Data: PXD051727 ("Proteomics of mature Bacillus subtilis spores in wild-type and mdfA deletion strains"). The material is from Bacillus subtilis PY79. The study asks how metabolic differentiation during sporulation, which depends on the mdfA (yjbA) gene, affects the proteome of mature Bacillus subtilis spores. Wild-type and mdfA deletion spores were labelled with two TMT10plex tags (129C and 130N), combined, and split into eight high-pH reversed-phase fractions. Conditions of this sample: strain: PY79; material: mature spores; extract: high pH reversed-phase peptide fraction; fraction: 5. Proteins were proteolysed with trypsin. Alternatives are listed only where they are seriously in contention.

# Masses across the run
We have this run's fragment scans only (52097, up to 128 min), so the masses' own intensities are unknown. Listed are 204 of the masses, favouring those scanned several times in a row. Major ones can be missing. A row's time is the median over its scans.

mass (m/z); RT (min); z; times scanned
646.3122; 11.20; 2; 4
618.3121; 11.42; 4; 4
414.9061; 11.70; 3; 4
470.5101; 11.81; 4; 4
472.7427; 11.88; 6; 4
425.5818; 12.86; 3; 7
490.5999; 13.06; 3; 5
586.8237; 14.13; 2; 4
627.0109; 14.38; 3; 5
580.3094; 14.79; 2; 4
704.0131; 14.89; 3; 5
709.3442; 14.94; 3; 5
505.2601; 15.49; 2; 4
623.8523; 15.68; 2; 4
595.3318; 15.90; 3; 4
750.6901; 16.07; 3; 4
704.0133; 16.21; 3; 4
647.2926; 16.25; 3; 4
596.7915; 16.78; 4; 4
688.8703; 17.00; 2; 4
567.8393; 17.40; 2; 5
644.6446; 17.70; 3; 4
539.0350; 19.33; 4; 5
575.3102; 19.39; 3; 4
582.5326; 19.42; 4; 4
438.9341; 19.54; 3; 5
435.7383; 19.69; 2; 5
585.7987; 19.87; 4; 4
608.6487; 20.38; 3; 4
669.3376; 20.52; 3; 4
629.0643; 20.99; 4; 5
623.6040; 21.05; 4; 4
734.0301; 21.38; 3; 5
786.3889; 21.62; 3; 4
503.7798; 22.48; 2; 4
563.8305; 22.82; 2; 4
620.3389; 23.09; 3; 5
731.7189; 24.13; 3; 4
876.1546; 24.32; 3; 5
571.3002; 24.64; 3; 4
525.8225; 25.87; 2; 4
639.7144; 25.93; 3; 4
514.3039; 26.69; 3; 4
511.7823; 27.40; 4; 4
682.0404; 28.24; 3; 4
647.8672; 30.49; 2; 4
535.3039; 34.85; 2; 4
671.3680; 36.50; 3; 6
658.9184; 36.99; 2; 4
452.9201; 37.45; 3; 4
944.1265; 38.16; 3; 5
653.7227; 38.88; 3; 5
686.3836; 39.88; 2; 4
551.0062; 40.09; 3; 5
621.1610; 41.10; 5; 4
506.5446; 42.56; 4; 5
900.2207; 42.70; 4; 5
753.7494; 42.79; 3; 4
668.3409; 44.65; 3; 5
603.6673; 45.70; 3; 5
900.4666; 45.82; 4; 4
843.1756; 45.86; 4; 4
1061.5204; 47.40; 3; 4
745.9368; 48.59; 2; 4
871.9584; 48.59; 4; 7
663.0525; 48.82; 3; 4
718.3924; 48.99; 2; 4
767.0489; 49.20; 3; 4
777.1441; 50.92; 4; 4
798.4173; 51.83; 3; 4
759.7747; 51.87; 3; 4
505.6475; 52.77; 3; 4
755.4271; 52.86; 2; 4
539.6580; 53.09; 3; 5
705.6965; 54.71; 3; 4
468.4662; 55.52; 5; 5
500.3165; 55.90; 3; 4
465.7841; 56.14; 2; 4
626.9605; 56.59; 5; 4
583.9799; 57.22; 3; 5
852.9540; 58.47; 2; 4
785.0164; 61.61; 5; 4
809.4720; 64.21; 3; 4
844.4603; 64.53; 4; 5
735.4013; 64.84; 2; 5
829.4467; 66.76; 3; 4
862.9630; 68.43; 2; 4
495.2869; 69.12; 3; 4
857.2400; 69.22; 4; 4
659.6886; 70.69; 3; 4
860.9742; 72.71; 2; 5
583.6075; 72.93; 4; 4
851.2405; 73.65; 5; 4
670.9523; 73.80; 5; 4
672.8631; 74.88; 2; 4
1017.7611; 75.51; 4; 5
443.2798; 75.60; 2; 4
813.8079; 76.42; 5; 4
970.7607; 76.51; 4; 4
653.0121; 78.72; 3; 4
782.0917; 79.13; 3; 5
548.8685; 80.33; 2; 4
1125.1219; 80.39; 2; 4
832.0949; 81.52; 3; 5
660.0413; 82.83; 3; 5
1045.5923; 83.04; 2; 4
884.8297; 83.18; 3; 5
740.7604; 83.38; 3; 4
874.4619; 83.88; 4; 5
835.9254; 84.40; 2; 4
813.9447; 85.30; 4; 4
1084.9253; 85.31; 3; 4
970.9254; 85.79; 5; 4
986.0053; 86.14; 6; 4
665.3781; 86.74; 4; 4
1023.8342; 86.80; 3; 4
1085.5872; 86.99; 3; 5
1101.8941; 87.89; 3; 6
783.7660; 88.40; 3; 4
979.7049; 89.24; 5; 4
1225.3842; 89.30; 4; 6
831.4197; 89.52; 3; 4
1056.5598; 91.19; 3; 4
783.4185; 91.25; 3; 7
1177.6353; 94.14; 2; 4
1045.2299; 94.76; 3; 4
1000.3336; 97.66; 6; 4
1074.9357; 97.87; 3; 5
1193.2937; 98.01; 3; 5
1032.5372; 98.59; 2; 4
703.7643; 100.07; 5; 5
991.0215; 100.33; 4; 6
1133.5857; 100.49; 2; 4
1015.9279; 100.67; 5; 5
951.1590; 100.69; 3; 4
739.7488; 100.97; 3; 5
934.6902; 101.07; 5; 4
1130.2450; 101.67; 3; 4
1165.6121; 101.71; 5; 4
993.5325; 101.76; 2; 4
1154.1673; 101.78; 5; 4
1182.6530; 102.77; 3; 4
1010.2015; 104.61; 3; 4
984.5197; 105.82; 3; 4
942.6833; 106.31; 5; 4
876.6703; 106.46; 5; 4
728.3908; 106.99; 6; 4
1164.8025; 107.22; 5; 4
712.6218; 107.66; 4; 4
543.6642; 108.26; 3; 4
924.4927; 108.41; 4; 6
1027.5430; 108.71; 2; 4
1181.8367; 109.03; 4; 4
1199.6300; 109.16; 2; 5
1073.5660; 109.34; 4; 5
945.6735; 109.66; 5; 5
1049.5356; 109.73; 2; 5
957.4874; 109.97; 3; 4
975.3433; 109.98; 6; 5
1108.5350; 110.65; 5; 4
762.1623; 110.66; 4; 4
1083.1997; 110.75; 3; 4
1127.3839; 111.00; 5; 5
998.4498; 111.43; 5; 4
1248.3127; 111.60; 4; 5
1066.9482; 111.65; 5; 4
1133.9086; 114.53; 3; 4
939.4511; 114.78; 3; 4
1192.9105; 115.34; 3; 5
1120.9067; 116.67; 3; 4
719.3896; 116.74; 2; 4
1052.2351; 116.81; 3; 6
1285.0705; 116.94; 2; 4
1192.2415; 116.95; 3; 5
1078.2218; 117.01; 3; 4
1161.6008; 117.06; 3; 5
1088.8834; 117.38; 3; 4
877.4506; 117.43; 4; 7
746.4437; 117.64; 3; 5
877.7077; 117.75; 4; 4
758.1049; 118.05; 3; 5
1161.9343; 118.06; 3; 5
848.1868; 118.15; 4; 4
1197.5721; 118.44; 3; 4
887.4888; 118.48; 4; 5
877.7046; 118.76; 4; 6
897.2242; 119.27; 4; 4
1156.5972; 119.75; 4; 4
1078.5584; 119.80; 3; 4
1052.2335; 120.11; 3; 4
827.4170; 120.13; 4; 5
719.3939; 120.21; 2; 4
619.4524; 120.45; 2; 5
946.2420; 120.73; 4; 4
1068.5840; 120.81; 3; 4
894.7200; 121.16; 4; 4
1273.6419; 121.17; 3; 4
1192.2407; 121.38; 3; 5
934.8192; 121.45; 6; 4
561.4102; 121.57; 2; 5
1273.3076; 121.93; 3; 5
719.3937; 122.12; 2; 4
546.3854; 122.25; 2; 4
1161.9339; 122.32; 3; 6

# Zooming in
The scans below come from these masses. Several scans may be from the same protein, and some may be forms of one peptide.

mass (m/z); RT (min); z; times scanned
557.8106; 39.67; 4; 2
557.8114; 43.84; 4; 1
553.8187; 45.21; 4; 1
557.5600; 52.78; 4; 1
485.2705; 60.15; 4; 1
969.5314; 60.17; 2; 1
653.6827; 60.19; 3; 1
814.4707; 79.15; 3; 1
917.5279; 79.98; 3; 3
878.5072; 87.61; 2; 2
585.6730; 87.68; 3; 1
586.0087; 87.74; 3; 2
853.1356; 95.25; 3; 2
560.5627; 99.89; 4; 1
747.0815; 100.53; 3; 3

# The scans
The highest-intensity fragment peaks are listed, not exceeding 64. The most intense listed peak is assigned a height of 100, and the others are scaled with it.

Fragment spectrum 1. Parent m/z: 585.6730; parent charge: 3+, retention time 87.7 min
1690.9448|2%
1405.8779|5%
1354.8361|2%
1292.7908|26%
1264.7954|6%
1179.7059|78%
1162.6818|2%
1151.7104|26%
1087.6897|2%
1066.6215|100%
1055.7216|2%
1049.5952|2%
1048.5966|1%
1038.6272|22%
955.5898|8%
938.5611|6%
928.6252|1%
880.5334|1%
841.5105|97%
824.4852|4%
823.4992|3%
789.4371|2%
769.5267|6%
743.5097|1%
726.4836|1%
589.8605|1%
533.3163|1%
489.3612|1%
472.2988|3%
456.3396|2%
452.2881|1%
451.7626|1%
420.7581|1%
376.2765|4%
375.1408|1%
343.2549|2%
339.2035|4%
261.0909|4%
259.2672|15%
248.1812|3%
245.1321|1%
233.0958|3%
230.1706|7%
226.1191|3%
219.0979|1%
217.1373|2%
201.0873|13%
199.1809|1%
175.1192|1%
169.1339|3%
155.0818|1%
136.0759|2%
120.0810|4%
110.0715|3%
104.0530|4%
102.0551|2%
Ions assigned: 102.06 -> Imm-E, 104.05 -> Imm-M, 201.09 -> y2-H2O, 217.14 -> LM-CO internal, 219.10 -> y2, 226.12 -> PQ internal, 230.17 -> cleaved tag, 233.10 -> ME-CO internal, 245.13 -> LM internal, 261.09 -> ME internal, 339.20 -> PQL internal, 452.29 -> PQLI internal, 726.48 -> b4, 823.50 -> b5-H2O, 824.49 -> b5-NH3, 841.51 -> b5, 938.56 -> b6, 1038.63 -> a7, 1049.60 -> b7-NH3, 1066.62 -> b7, 1151.71 -> a8, 1162.68 -> b8-NH3, 1179.71 -> b8, 1264.80 -> a9, 1292.79 -> b9, 1405.88 -> b10
Likeliest peptide: [TMT6plex]-RLLNDPQLILMEA
Assignment confidence: secure, 99%
From: Dihydrolipoyllysine-residue acetyltransferase component of pyruvate dehydrogenase complex (pdhC, P21883)

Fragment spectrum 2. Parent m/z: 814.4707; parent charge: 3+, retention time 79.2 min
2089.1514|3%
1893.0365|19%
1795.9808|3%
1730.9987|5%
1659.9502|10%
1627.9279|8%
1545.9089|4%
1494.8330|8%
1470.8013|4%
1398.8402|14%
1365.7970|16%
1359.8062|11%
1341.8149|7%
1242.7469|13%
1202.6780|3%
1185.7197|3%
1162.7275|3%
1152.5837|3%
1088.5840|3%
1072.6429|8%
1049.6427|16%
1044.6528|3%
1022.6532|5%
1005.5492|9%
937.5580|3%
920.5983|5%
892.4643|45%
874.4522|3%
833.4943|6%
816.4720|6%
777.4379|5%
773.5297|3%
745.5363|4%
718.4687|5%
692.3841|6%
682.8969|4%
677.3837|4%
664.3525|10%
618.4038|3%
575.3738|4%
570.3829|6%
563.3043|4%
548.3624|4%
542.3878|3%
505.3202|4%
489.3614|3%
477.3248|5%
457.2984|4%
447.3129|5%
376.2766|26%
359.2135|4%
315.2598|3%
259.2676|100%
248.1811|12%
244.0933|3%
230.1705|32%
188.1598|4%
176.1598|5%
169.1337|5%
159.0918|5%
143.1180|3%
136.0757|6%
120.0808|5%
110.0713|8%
Ions assigned: 120.08 -> Imm-F, 230.17 -> cleaved tag, 376.28 -> y1, 477.32 -> y2, 548.36 -> y3, 682.90 -> b8 2+, 718.47 -> y5, 745.54 -> a3, 773.53 -> b3, 816.47 -> y6-NH3, 833.49 -> y6, 920.60 -> b4, 1049.64 -> b5, 1162.73 -> b6
Likeliest peptide: [TMT6plex]-K[TMT6plex]SVFEISDEIN[Deamidated]GLATK[TMT6plex] at M+2
Assignment confidence: probable, 90%
From: Dihydrolipoyllysine-residue acetyltransferase component of pyruvate dehydrogenase complex (pdhC, P21883)

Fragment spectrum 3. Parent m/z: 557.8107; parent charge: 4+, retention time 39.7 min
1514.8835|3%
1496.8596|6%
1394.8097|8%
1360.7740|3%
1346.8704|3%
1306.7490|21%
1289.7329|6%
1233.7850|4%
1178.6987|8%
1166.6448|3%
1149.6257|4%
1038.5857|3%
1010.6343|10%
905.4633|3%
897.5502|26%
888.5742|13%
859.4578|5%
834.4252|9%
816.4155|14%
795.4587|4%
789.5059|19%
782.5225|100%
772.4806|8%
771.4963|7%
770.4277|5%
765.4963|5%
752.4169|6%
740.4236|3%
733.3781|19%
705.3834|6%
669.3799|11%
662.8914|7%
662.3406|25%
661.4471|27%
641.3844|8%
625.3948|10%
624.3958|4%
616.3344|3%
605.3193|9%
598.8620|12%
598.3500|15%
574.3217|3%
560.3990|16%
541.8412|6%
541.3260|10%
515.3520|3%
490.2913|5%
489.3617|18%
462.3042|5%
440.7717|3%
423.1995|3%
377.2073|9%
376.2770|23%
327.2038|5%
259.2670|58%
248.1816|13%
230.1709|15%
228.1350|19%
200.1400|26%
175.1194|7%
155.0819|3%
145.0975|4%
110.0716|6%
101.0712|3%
Ions assigned: 101.07 -> Imm-Q, 110.07 -> Imm-H, 175.12 -> y1, 230.17 -> cleaved tag, 377.21 -> b1, 490.29 -> b2, 515.35 -> y2-NH3, 605.32 -> b3, 662.34 -> b4, 669.38 -> b5-CH4SO, 705.38 -> a5, 733.38 -> b5, 765.50 -> y4-NH3, 770.43 -> b6-CH4SO, 782.52 -> y4, 816.42 -> b6-H2O, 834.43 -> b6, 897.55 -> y5, 905.46 -> b7, 1010.63 -> y6, 1178.70 -> y8-NH3, 1306.75 -> y9-NH3, 1394.81 -> y10
Likeliest peptide: [TMT6plex]-M[Oxidation]IDGATAQNALN[Deamidated]HIK[TMT6plex]R
Assignment confidence: secure, 99%
From: Dihydrolipoyllysine-residue acetyltransferase component of pyruvate dehydrogenase complex (pdhC, P21883)

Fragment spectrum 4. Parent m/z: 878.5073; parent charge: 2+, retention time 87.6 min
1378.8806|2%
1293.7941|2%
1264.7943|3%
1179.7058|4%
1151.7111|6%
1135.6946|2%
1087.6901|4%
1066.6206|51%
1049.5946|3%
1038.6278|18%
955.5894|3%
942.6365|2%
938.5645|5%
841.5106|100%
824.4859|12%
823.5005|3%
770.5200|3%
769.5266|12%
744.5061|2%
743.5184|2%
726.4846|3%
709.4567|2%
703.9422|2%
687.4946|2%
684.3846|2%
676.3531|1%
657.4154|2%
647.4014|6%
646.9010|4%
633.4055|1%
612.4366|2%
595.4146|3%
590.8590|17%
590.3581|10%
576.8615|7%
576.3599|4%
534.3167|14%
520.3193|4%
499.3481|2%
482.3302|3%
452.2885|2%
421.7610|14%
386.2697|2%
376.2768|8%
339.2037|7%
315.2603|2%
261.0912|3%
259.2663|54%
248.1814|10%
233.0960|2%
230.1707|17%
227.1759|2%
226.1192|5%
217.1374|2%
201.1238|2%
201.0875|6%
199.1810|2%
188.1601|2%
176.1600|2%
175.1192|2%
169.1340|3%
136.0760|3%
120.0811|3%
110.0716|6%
Ions assigned: 199.18 -> LL-CO internal, 201.09 -> y2-H2O, 226.12 -> PQ internal, 227.18 -> LL internal, 230.17 -> cleaved tag, 233.10 -> ME-CO internal, 261.09 -> ME internal, 339.20 -> PQL internal, 386.27 -> b1, 452.29 -> PQLI internal, 482.33 -> b2-NH3, 590.36 -> b8 2+, 590.86 -> b8 2+ isotope, 595.41 -> b3-NH3, 612.44 -> b3, 646.90 -> b9 2+, 647.40 -> b9 2+ isotope, 709.46 -> b4-NH3, 726.48 -> b4, 823.50 -> b5-H2O, 824.49 -> b5-NH3, 841.51 -> b5, 938.56 -> b6, 1038.63 -> a7, 1049.59 -> b7-NH3, 1066.62 -> b7, 1151.71 -> a8, 1179.71 -> b8
Likeliest peptide: [TMT6plex]-RLLNDPQLILMEA at M+1
Assignment confidence: secure, 99%
From: Dihydrolipoyllysine-residue acetyltransferase component of pyruvate dehydrogenase complex (pdhC, P21883)

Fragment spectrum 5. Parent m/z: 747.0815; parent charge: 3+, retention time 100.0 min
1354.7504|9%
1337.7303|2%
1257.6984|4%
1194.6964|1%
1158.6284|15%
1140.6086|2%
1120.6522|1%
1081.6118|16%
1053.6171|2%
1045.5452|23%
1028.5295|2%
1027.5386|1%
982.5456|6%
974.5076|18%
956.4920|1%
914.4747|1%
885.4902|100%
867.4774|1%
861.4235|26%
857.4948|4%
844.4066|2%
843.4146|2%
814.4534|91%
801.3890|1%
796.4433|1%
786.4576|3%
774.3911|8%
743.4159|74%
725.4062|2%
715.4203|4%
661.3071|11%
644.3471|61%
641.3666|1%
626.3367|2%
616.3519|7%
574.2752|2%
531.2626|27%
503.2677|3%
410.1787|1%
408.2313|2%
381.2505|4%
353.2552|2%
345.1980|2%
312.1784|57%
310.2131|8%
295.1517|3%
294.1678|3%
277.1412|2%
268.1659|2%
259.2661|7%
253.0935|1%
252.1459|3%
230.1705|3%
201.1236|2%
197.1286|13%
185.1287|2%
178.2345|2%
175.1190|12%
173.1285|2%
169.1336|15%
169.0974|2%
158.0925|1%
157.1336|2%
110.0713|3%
Ions assigned: 110.07 -> Imm-H, 157.13 -> LA-CO internal, 158.09 -> y1-NH3, 169.10 -> AP internal, 169.13 -> PV-CO internal, 173.13 -> LS-CO internal, 175.12 -> y1, 185.13 -> LA internal, 197.13 -> PV internal, 201.12 -> LS internal, 230.17 -> cleaved tag, 253.09 -> DH internal, 268.17 -> APV internal, 294.17 -> y2-H2O, 295.15 -> y2-NH3, 310.21 -> PVL internal, 312.18 -> y2, 345.20 -> b1, 381.25 -> APVL internal, 410.18 -> y3-NH3, 503.27 -> a3, 531.26 -> b3, 574.28 -> y4, 616.35 -> a4, 626.34 -> b4-H2O, 644.35 -> b4, 661.31 -> y5, 715.42 -> a5, 725.41 -> b5-H2O, 743.42 -> b5, 774.39 -> y6, 786.46 -> a6, 796.44 -> b6-H2O, 814.45 -> b6, 843.41 -> y7-H2O, 857.49 -> a7, 861.42 -> y7, 867.48 -> b7-H2O, 885.49 -> b7, 956.49 -> y8-H2O, 974.51 -> y8, 982.55 -> b8, 1027.54 -> y9-H2O, 1045.55 -> y9, 1053.62 -> a9, 1081.61 -> b9, 1140.61 -> y10-H2O, 1158.63 -> y10, 1194.70 -> b10, 1257.70 -> y11, 1337.73 -> y12-NH3, 1354.75 -> y12
Likeliest peptide: [TMT6plex]-DGEIVAAPVLALSLSFDHR
Assignment confidence: secure, 99%
From: Dihydrolipoyllysine-residue acetyltransferase component of pyruvate dehydrogenase complex (pdhC, P21883)

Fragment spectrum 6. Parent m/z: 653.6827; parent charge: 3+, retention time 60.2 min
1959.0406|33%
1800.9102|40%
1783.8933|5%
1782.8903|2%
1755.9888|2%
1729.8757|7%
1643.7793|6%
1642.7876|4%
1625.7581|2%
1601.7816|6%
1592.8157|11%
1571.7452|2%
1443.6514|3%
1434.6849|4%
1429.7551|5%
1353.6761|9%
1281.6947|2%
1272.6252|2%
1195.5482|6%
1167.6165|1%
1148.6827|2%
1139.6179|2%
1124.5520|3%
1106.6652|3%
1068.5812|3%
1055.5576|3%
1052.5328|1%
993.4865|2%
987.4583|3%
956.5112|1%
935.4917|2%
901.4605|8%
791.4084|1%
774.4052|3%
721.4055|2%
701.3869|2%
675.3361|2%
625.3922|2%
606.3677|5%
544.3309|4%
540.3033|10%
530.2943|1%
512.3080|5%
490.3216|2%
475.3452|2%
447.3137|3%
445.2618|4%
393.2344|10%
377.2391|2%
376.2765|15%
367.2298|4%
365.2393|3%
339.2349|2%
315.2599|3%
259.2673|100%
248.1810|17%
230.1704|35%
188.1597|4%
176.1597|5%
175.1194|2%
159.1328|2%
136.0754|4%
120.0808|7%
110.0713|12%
Ions assigned: -
Likeliest peptide: none found

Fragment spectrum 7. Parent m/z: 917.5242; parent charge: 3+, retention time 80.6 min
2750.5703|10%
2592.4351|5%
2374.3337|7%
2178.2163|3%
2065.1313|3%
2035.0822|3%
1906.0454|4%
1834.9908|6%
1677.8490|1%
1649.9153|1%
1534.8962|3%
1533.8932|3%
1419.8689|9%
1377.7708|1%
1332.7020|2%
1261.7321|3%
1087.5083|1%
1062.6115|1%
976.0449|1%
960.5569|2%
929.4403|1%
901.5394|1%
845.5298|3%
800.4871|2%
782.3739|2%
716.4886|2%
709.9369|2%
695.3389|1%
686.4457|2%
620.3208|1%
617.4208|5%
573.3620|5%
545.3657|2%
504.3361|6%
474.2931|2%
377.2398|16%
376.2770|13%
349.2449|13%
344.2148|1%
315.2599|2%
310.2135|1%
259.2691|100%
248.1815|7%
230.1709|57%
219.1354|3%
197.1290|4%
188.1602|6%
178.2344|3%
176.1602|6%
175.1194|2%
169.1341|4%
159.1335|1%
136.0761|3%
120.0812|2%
Ions assigned: -
Likeliest peptide: no confident match

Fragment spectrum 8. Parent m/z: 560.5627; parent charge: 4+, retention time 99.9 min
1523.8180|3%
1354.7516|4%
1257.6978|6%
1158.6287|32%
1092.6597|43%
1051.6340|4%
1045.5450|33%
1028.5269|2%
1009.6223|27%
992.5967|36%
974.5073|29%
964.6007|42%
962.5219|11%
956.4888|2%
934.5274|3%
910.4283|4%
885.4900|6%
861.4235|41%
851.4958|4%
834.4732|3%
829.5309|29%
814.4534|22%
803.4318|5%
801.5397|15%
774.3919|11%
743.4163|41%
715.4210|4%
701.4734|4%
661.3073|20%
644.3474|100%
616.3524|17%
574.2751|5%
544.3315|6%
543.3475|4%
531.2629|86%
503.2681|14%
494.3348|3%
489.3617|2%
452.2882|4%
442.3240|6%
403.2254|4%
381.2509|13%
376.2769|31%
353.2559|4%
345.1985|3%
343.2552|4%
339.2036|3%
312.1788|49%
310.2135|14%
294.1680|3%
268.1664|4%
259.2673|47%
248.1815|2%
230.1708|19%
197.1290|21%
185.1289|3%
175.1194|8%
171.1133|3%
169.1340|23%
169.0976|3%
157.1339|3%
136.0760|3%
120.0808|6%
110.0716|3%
The same neutral mass as scan 5, in a different charge state and at about the same time. Recurring here: scan 5's y5, y6, y7, y8, y9, y10, y11 and y12.
Ions assigned: 110.07 -> Imm-H, 120.08 -> Imm-F, 157.13 -> LA-CO internal, 169.10 -> AP internal, 169.13 -> PV-CO internal, 171.11 -> VA internal, 175.12 -> y1, 185.13 -> LA internal, 197.13 -> PV internal, 230.17 -> cleaved tag, 268.17 -> APV internal, 294.17 -> y2-H2O, 310.21 -> PVL internal, 312.18 -> y2, 339.20 -> VAAP internal, 345.20 -> b1, 381.25 -> APVL internal, 494.33 -> PVLAL internal, 503.27 -> a3, 531.26 -> b3, 574.28 -> y4, 616.35 -> a4, 644.35 -> b4, 661.31 -> y5, 715.42 -> a5, 743.42 -> b5, 774.39 -> y6, 814.45 -> b6, 861.42 -> y7, 885.49 -> b7, 956.49 -> y8-H2O, 974.51 -> y8, 1028.53 -> y9-NH3, 1045.55 -> y9, 1158.63 -> y10, 1257.70 -> y11, 1354.75 -> y12
Likeliest peptide: [TMT6plex]-DGEIVAAPVLALSLSFDHR
Assignment confidence: secure, 99%
From: Dihydrolipoyllysine-residue acetyltransferase component of pyruvate dehydrogenase complex (pdhC, P21883)

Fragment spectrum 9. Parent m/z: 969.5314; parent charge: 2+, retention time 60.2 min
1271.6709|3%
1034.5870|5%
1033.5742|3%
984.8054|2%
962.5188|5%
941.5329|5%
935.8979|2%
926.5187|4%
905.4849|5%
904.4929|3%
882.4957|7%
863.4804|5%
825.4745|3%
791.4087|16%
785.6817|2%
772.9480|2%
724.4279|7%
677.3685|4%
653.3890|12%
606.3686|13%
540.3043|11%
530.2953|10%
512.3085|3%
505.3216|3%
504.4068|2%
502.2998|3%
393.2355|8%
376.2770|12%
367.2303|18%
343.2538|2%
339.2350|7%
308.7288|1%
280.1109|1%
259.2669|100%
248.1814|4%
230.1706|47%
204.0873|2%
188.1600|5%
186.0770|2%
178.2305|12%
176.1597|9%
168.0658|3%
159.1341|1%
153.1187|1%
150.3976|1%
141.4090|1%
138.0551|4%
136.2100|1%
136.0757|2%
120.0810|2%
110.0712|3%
Ions assigned: 110.07 -> Imm-H, 120.08 -> Imm-F, 136.08 -> Imm-Y, 230.17 -> cleaved tag, 339.24 -> a1, 367.23 -> b1, 376.28 -> y1, 502.30 -> a2, 505.32 -> y2, 530.30 -> b2, 606.37 -> y3, 677.37 -> b3, 791.41 -> b4, 863.48 -> y6, 904.49 -> b5, 1033.57 -> y8
Likeliest peptide: [TMT6plex]-HYFNIGIAADTEK[TMT6plex] at M+1
Assignment confidence: secure, 99%
From: Dihydrolipoyllysine-residue acetyltransferase component of pyruvate dehydrogenase complex (pdhC, P21883)

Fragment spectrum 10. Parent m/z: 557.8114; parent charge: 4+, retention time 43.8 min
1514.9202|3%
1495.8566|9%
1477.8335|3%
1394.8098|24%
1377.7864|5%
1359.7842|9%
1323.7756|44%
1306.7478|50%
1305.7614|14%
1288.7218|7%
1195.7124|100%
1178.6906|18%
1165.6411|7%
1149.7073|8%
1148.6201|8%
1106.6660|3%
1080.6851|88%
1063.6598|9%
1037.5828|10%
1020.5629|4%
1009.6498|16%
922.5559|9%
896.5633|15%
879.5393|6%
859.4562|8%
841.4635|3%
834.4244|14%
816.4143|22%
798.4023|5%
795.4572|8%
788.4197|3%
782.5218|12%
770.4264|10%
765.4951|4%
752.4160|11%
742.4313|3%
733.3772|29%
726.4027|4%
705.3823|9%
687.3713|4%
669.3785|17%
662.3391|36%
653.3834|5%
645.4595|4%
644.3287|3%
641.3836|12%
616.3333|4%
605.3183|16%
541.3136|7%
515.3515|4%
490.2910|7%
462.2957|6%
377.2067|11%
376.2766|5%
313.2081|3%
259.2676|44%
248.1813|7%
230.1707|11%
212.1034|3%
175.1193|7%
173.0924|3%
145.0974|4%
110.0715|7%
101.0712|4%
Same precursor as scan 3, but 4 min later. A modification may sit on another residue here, which would move the fragments between the two sites. The peaks in common include that scan's b2, b3, b4, b5, b6, y1, y4 and y10.
Ions assigned: 101.07 -> Imm-Q, 110.07 -> Imm-H, 145.10 -> AT-CO internal, 173.09 -> AT internal, 175.12 -> y1, 230.17 -> cleaved tag, 377.21 -> b1, 462.30 -> a2, 490.29 -> b2, 515.35 -> y2-NH3, 605.32 -> b3, 644.33 -> b4-H2O, 645.46 -> y3, 662.34 -> b4, 669.38 -> b5-CH4SO, 705.38 -> a5, 733.38 -> b5, 765.50 -> y4-NH3, 770.43 -> b6-CH4SO, 782.52 -> y4, 816.41 -> b6-H2O, 834.42 -> b6, 841.46 -> b7-CH4SO, 879.54 -> y5-NH3, 896.56 -> y5, 1009.65 -> y6, 1063.66 -> y7-NH3, 1080.69 -> y7, 1178.69 -> y8-NH3, 1195.71 -> y8, 1306.75 -> y9-NH3, 1323.78 -> y9, 1377.79 -> y10-NH3, 1394.81 -> y10, 1495.86 -> y11
Likeliest peptide: [TMT6plex]-M[Oxidation]IDGATAQN[Deamidated]ALNHIK[TMT6plex]R
Assignment confidence: secure, 99%
From: Dihydrolipoyllysine-residue acetyltransferase component of pyruvate dehydrogenase complex (pdhC, P21883)

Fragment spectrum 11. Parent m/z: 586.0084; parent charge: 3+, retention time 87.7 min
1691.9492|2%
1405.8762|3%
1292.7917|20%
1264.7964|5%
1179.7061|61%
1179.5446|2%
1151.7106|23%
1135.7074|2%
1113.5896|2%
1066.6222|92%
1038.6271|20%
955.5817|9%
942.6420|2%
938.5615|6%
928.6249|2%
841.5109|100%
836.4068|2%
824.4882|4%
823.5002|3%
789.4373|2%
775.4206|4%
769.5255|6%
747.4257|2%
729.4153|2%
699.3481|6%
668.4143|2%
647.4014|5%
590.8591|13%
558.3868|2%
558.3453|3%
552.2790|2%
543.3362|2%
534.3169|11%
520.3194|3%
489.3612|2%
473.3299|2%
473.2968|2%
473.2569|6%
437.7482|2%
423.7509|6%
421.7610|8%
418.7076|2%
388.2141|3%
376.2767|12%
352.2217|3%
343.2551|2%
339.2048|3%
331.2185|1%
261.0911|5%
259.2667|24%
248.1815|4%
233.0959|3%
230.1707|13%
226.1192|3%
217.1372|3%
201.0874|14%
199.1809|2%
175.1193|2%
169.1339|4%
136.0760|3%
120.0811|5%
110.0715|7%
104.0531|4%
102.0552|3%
Ions assigned: 102.06 -> Imm-E, 104.05 -> Imm-M, 201.09 -> y2-H2O, 226.12 -> PQ internal, 230.17 -> cleaved tag, 233.10 -> ME-CO internal, 261.09 -> ME internal, 339.20 -> PQL internal, 823.50 -> b5-H2O, 824.49 -> b5-NH3, 841.51 -> b5, 938.56 -> b6, 1038.63 -> a7, 1066.62 -> b7, 1151.71 -> a8, 1179.71 -> b8, 1264.80 -> a9, 1292.79 -> b9, 1405.88 -> b10
Likeliest peptide: [TMT6plex]-RLLNDPQLILMEA at M+1
Assignment confidence: secure, 98%
From: Dihydrolipoyllysine-residue acetyltransferase component of pyruvate dehydrogenase complex (pdhC, P21883)

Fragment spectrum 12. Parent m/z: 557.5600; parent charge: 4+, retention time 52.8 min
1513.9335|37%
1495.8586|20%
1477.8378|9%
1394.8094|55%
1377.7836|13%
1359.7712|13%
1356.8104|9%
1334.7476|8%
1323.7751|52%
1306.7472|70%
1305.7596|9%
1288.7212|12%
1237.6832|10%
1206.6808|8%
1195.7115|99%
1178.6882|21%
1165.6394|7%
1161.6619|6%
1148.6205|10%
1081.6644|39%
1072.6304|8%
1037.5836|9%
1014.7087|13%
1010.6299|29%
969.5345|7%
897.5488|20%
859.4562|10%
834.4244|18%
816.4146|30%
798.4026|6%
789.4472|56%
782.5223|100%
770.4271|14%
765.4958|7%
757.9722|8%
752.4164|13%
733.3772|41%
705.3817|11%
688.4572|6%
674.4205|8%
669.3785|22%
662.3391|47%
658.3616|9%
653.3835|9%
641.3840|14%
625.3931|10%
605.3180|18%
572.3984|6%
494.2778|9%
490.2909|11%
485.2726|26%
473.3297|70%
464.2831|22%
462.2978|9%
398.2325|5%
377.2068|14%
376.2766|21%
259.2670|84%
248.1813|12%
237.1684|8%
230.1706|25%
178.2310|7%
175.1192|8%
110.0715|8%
Relative to scan 3, this peptide measures about 1.00 Da lighter. Shared peaks include that scan's b1, b2, b3, b4, b5, b6, y1 and y4.
Ions assigned: 110.07 -> Imm-H, 175.12 -> y1, 230.17 -> cleaved tag, 377.21 -> b1, 462.30 -> a2, 490.29 -> b2, 605.32 -> b3, 653.38 -> y9-NH3 2+, 662.34 -> b4, 669.38 -> b5-CH4SO, 705.38 -> a5, 733.38 -> b5, 765.50 -> y4-NH3, 770.43 -> b6-CH4SO, 782.52 -> y4, 816.41 -> b6-H2O, 834.42 -> b6, 1305.76 -> y9-NH3, 1477.84 -> y11-NH3
Likeliest peptide: [TMT6plex]-M[Oxidation]IDGATAQNALNHIK[TMT6plex]R
Assignment confidence: probable, 90%
From: Dihydrolipoyllysine-residue acetyltransferase component of pyruvate dehydrogenase complex (pdhC, P21883)

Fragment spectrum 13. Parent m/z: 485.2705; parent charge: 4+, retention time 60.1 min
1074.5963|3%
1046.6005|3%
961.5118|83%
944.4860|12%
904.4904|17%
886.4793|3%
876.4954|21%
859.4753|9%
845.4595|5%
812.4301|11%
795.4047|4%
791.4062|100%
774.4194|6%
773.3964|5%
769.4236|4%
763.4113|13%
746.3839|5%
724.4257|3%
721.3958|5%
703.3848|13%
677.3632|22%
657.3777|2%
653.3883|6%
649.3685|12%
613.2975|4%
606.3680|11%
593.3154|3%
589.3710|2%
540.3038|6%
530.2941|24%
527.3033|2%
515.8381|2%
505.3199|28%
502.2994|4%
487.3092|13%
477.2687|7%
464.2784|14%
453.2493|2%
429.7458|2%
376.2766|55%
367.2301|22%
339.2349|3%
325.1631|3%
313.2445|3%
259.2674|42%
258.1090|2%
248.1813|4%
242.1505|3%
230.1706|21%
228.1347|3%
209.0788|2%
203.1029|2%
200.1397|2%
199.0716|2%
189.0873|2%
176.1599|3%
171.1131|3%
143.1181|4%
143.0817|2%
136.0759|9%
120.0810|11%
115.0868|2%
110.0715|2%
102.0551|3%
Ions assigned: 102.06 -> Imm-E, 110.07 -> Imm-H, 115.09 -> AA-CO internal, 120.08 -> Imm-F, 136.08 -> Imm-Y, 143.08 -> AA internal, 143.12 -> IG-CO internal, 171.11 -> IG internal, 200.14 -> NI-CO internal, 228.13 -> NI internal, 230.17 -> cleaved tag, 242.15 -> GIA internal, 258.11 -> AAD internal, 339.23 -> a1, 367.23 -> b1, 376.28 -> y1, 487.31 -> y2-H2O, 502.30 -> a2, 505.32 -> y2, 530.29 -> b2, 606.37 -> y3, 649.37 -> a3, 677.36 -> b3, 703.38 -> y4-H2O, 721.40 -> y4, 763.41 -> a4, 773.40 -> b4-H2O, 774.42 -> y5-H2O, 791.41 -> b4, 845.46 -> y6-H2O, 876.50 -> a5, 886.48 -> b5-H2O, 904.49 -> b5, 944.49 -> b6-NH3, 961.51 -> b6, 1046.60 -> a7, 1074.60 -> b7
Likeliest peptide: [TMT6plex]-HYFNIGIAADTEK[TMT6plex] at M+1
Assignment confidence: secure, 99%
From: Dihydrolipoyllysine-residue acetyltransferase component of pyruvate dehydrogenase complex (pdhC, P21883)

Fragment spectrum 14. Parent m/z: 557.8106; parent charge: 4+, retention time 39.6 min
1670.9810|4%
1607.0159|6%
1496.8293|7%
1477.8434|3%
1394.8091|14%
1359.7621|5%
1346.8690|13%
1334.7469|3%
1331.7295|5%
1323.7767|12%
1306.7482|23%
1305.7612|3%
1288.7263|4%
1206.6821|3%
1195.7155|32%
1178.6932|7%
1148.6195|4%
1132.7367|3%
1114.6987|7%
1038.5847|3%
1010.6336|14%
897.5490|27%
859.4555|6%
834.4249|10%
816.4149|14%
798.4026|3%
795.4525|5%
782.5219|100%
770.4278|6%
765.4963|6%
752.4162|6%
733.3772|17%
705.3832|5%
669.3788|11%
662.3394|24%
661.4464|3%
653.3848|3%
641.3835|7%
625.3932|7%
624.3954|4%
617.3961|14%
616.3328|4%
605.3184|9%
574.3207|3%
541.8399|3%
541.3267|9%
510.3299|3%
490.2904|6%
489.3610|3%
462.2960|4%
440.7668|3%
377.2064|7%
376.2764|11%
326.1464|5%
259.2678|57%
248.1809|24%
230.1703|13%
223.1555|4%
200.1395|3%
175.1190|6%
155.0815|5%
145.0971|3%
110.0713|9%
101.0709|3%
The same precursor as scan 3 and at about the same time. Recurring here: scan 3's b4, b5, b6, y1, y4, y5, y6 and y10.
Ions assigned: 101.07 -> Imm-Q, 110.07 -> Imm-H, 175.12 -> y1, 230.17 -> cleaved tag, 377.21 -> b1, 440.77 -> y5-NH3 2+, 462.30 -> a2, 490.29 -> b2, 605.32 -> b3, 662.34 -> b4, 669.38 -> b5-CH4SO, 705.38 -> a5, 733.38 -> b5, 765.50 -> y4-NH3, 770.43 -> b6-CH4SO, 782.52 -> y4, 816.41 -> b6-H2O, 834.42 -> b6, 897.55 -> y5, 1010.63 -> y6, 1178.69 -> y8-NH3, 1195.72 -> y8, 1306.75 -> y9-NH3, 1323.78 -> y9, 1394.81 -> y10, 1477.84 -> y11-H2O
Likeliest peptide: [TMT6plex]-M[Oxidation]IDGATAQNALN[Deamidated]HIK[TMT6plex]R
Assignment confidence: secure, 99%
From: Dihydrolipoyllysine-residue acetyltransferase component of pyruvate dehydrogenase complex (pdhC, P21883)

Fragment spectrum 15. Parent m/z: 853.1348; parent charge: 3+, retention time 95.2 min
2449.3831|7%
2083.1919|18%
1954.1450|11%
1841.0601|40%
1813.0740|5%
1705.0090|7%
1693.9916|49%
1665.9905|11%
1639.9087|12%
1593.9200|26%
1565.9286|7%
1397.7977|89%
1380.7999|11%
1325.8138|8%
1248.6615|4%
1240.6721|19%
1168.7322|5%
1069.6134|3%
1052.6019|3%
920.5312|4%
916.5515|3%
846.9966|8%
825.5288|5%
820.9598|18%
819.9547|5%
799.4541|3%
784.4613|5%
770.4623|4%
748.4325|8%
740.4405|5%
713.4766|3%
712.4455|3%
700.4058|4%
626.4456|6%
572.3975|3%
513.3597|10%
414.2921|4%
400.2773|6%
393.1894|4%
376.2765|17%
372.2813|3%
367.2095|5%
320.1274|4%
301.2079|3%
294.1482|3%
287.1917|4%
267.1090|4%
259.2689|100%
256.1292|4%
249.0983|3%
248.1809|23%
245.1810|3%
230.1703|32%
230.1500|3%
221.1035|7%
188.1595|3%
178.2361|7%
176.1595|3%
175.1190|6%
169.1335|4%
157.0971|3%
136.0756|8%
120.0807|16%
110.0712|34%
Ions assigned: -
Likeliest peptide: no confident match

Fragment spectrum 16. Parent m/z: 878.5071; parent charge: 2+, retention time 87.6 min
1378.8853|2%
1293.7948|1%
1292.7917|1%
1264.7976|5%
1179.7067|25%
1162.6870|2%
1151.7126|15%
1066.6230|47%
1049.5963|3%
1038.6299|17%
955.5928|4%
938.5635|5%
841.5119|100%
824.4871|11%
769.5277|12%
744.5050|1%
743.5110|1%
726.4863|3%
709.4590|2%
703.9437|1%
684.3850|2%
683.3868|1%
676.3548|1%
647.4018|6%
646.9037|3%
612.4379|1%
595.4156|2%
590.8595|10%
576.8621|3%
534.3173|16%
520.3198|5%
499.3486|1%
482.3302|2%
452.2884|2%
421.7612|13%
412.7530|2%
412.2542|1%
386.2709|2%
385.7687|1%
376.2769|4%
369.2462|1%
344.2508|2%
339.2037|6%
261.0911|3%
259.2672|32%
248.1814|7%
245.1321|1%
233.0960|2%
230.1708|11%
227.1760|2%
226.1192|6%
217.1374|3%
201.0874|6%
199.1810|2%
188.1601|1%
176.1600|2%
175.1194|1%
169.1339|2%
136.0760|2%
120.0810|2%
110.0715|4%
Ions assigned: 199.18 -> LL-CO internal, 201.09 -> y2-H2O, 217.14 -> LM-CO internal, 226.12 -> PQ internal, 227.18 -> LL internal, 230.17 -> cleaved tag, 233.10 -> ME-CO internal, 245.13 -> LM internal, 261.09 -> ME internal, 339.20 -> PQL internal, 386.27 -> b1, 452.29 -> PQLI internal, 482.33 -> b2-NH3, 499.35 -> b2, 595.42 -> b3-NH3, 612.44 -> b3, 646.90 -> b9 2+, 647.40 -> b9 2+ isotope, 709.46 -> b4-NH3, 726.49 -> b4, 824.49 -> b5-NH3, 841.51 -> b5, 938.56 -> b6, 1038.63 -> a7, 1049.60 -> b7-NH3, 1066.62 -> b7, 1151.71 -> a8, 1162.69 -> b8-NH3, 1179.71 -> b8, 1264.80 -> a9, 1292.79 -> b9, 1293.79 -> b9 isotope
Likeliest peptide: [TMT6plex]-RLLNDPQLILMEA at M+1
Assignment confidence: secure, 99%
From: Dihydrolipoyllysine-residue acetyltransferase component of pyruvate dehydrogenase complex (pdhC, P21883)

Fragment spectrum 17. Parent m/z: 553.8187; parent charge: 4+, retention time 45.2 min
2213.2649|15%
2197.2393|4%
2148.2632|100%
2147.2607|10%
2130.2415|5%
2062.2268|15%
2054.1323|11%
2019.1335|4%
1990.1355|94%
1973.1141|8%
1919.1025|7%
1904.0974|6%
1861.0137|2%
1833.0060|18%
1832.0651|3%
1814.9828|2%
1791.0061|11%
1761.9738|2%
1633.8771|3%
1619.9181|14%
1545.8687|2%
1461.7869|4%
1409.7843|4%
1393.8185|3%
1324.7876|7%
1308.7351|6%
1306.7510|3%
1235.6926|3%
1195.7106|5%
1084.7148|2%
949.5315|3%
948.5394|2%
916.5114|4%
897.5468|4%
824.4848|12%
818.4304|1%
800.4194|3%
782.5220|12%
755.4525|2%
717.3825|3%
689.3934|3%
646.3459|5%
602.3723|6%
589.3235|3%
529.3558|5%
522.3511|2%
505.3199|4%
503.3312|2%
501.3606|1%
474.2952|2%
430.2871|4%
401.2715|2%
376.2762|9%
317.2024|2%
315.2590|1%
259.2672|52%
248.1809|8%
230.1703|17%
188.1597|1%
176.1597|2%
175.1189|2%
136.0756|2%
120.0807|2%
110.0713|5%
Compared with scan 14, this peptide measures about 15.97 Da lighter. Shared peaks include scan 14's y1, y4, y5 and y8.
Ions assigned: 110.07 -> Imm-H, 175.12 -> y1, 230.17 -> cleaved tag, 474.30 -> b2, 589.32 -> b3, 646.35 -> b4, 689.39 -> y10-NH3 2+, 717.38 -> b5, 782.52 -> y4, 800.42 -> b6-H2O, 818.43 -> b6, 897.55 -> y5, 1195.71 -> y8, 1306.75 -> y9-NH3
Likeliest peptide: [TMT6plex]-MIDGATAQNALN[Deamidated]HIK[TMT6plex]R
Assignment confidence: favoured, 75%
Other possibilities: [TMT6plex]-MIDGATAQNALNHIK[TMT6plex]R at M+1 - outside chance, 10%; another sequence or form - outside chance, 15%
A deamidated peptide is hard to tell from a heavier isotope of the unmodified one.
From: Dihydrolipoyllysine-residue acetyltransferase component of pyruvate dehydrogenase complex (pdhC, P21883)

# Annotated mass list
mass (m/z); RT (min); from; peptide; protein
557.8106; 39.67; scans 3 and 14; [TMT6plex]-M[Oxidation]IDGATAQNALN[Deamidated]HIK[TMT6plex]R; pdhC
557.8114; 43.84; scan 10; [TMT6plex]-M[Oxidation]IDGATAQN[Deamidated]ALNHIK[TMT6plex]R; pdhC
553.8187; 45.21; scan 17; [TMT6plex]-MIDGATAQNALN[Deamidated]HIK[TMT6plex]R (uncertain); pdhC
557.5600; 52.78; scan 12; [TMT6plex]-M[Oxidation]IDGATAQNALNHIK[TMT6plex]R; pdhC
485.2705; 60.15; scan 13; [TMT6plex]-HYFNIGIAADTEK[TMT6plex] at M+1; pdhC
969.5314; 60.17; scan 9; [TMT6plex]-HYFNIGIAADTEK[TMT6plex] at M+1; pdhC
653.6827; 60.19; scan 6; unassigned; -
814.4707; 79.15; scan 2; [TMT6plex]-K[TMT6plex]SVFEISDEIN[Deamidated]GLATK[TMT6plex] at M+2; pdhC
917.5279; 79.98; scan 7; unassigned; -
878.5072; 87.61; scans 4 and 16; [TMT6plex]-RLLNDPQLILMEA at M+1; pdhC
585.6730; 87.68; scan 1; [TMT6plex]-RLLNDPQLILMEA; pdhC
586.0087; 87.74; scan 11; [TMT6plex]-RLLNDPQLILMEA at M+1; pdhC
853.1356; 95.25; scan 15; unassigned; -
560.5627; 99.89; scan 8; [TMT6plex]-DGEIVAAPVLALSLSFDHR; pdhC
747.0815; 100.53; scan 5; [TMT6plex]-DGEIVAAPVLALSLSFDHR; pdhC

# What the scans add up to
- Scans 1, 2, 3, 4, 5, 8, 9, 10, 11, 12, 13, 14, 16 and 17: 5 peptides of Dihydrolipoyllysine-residue acetyltransferase component of pyruvate dehydrogenase complex (pdhC, P21883). These scans cover residues 302-314, 327-342 and 396-442 of its 442 residues.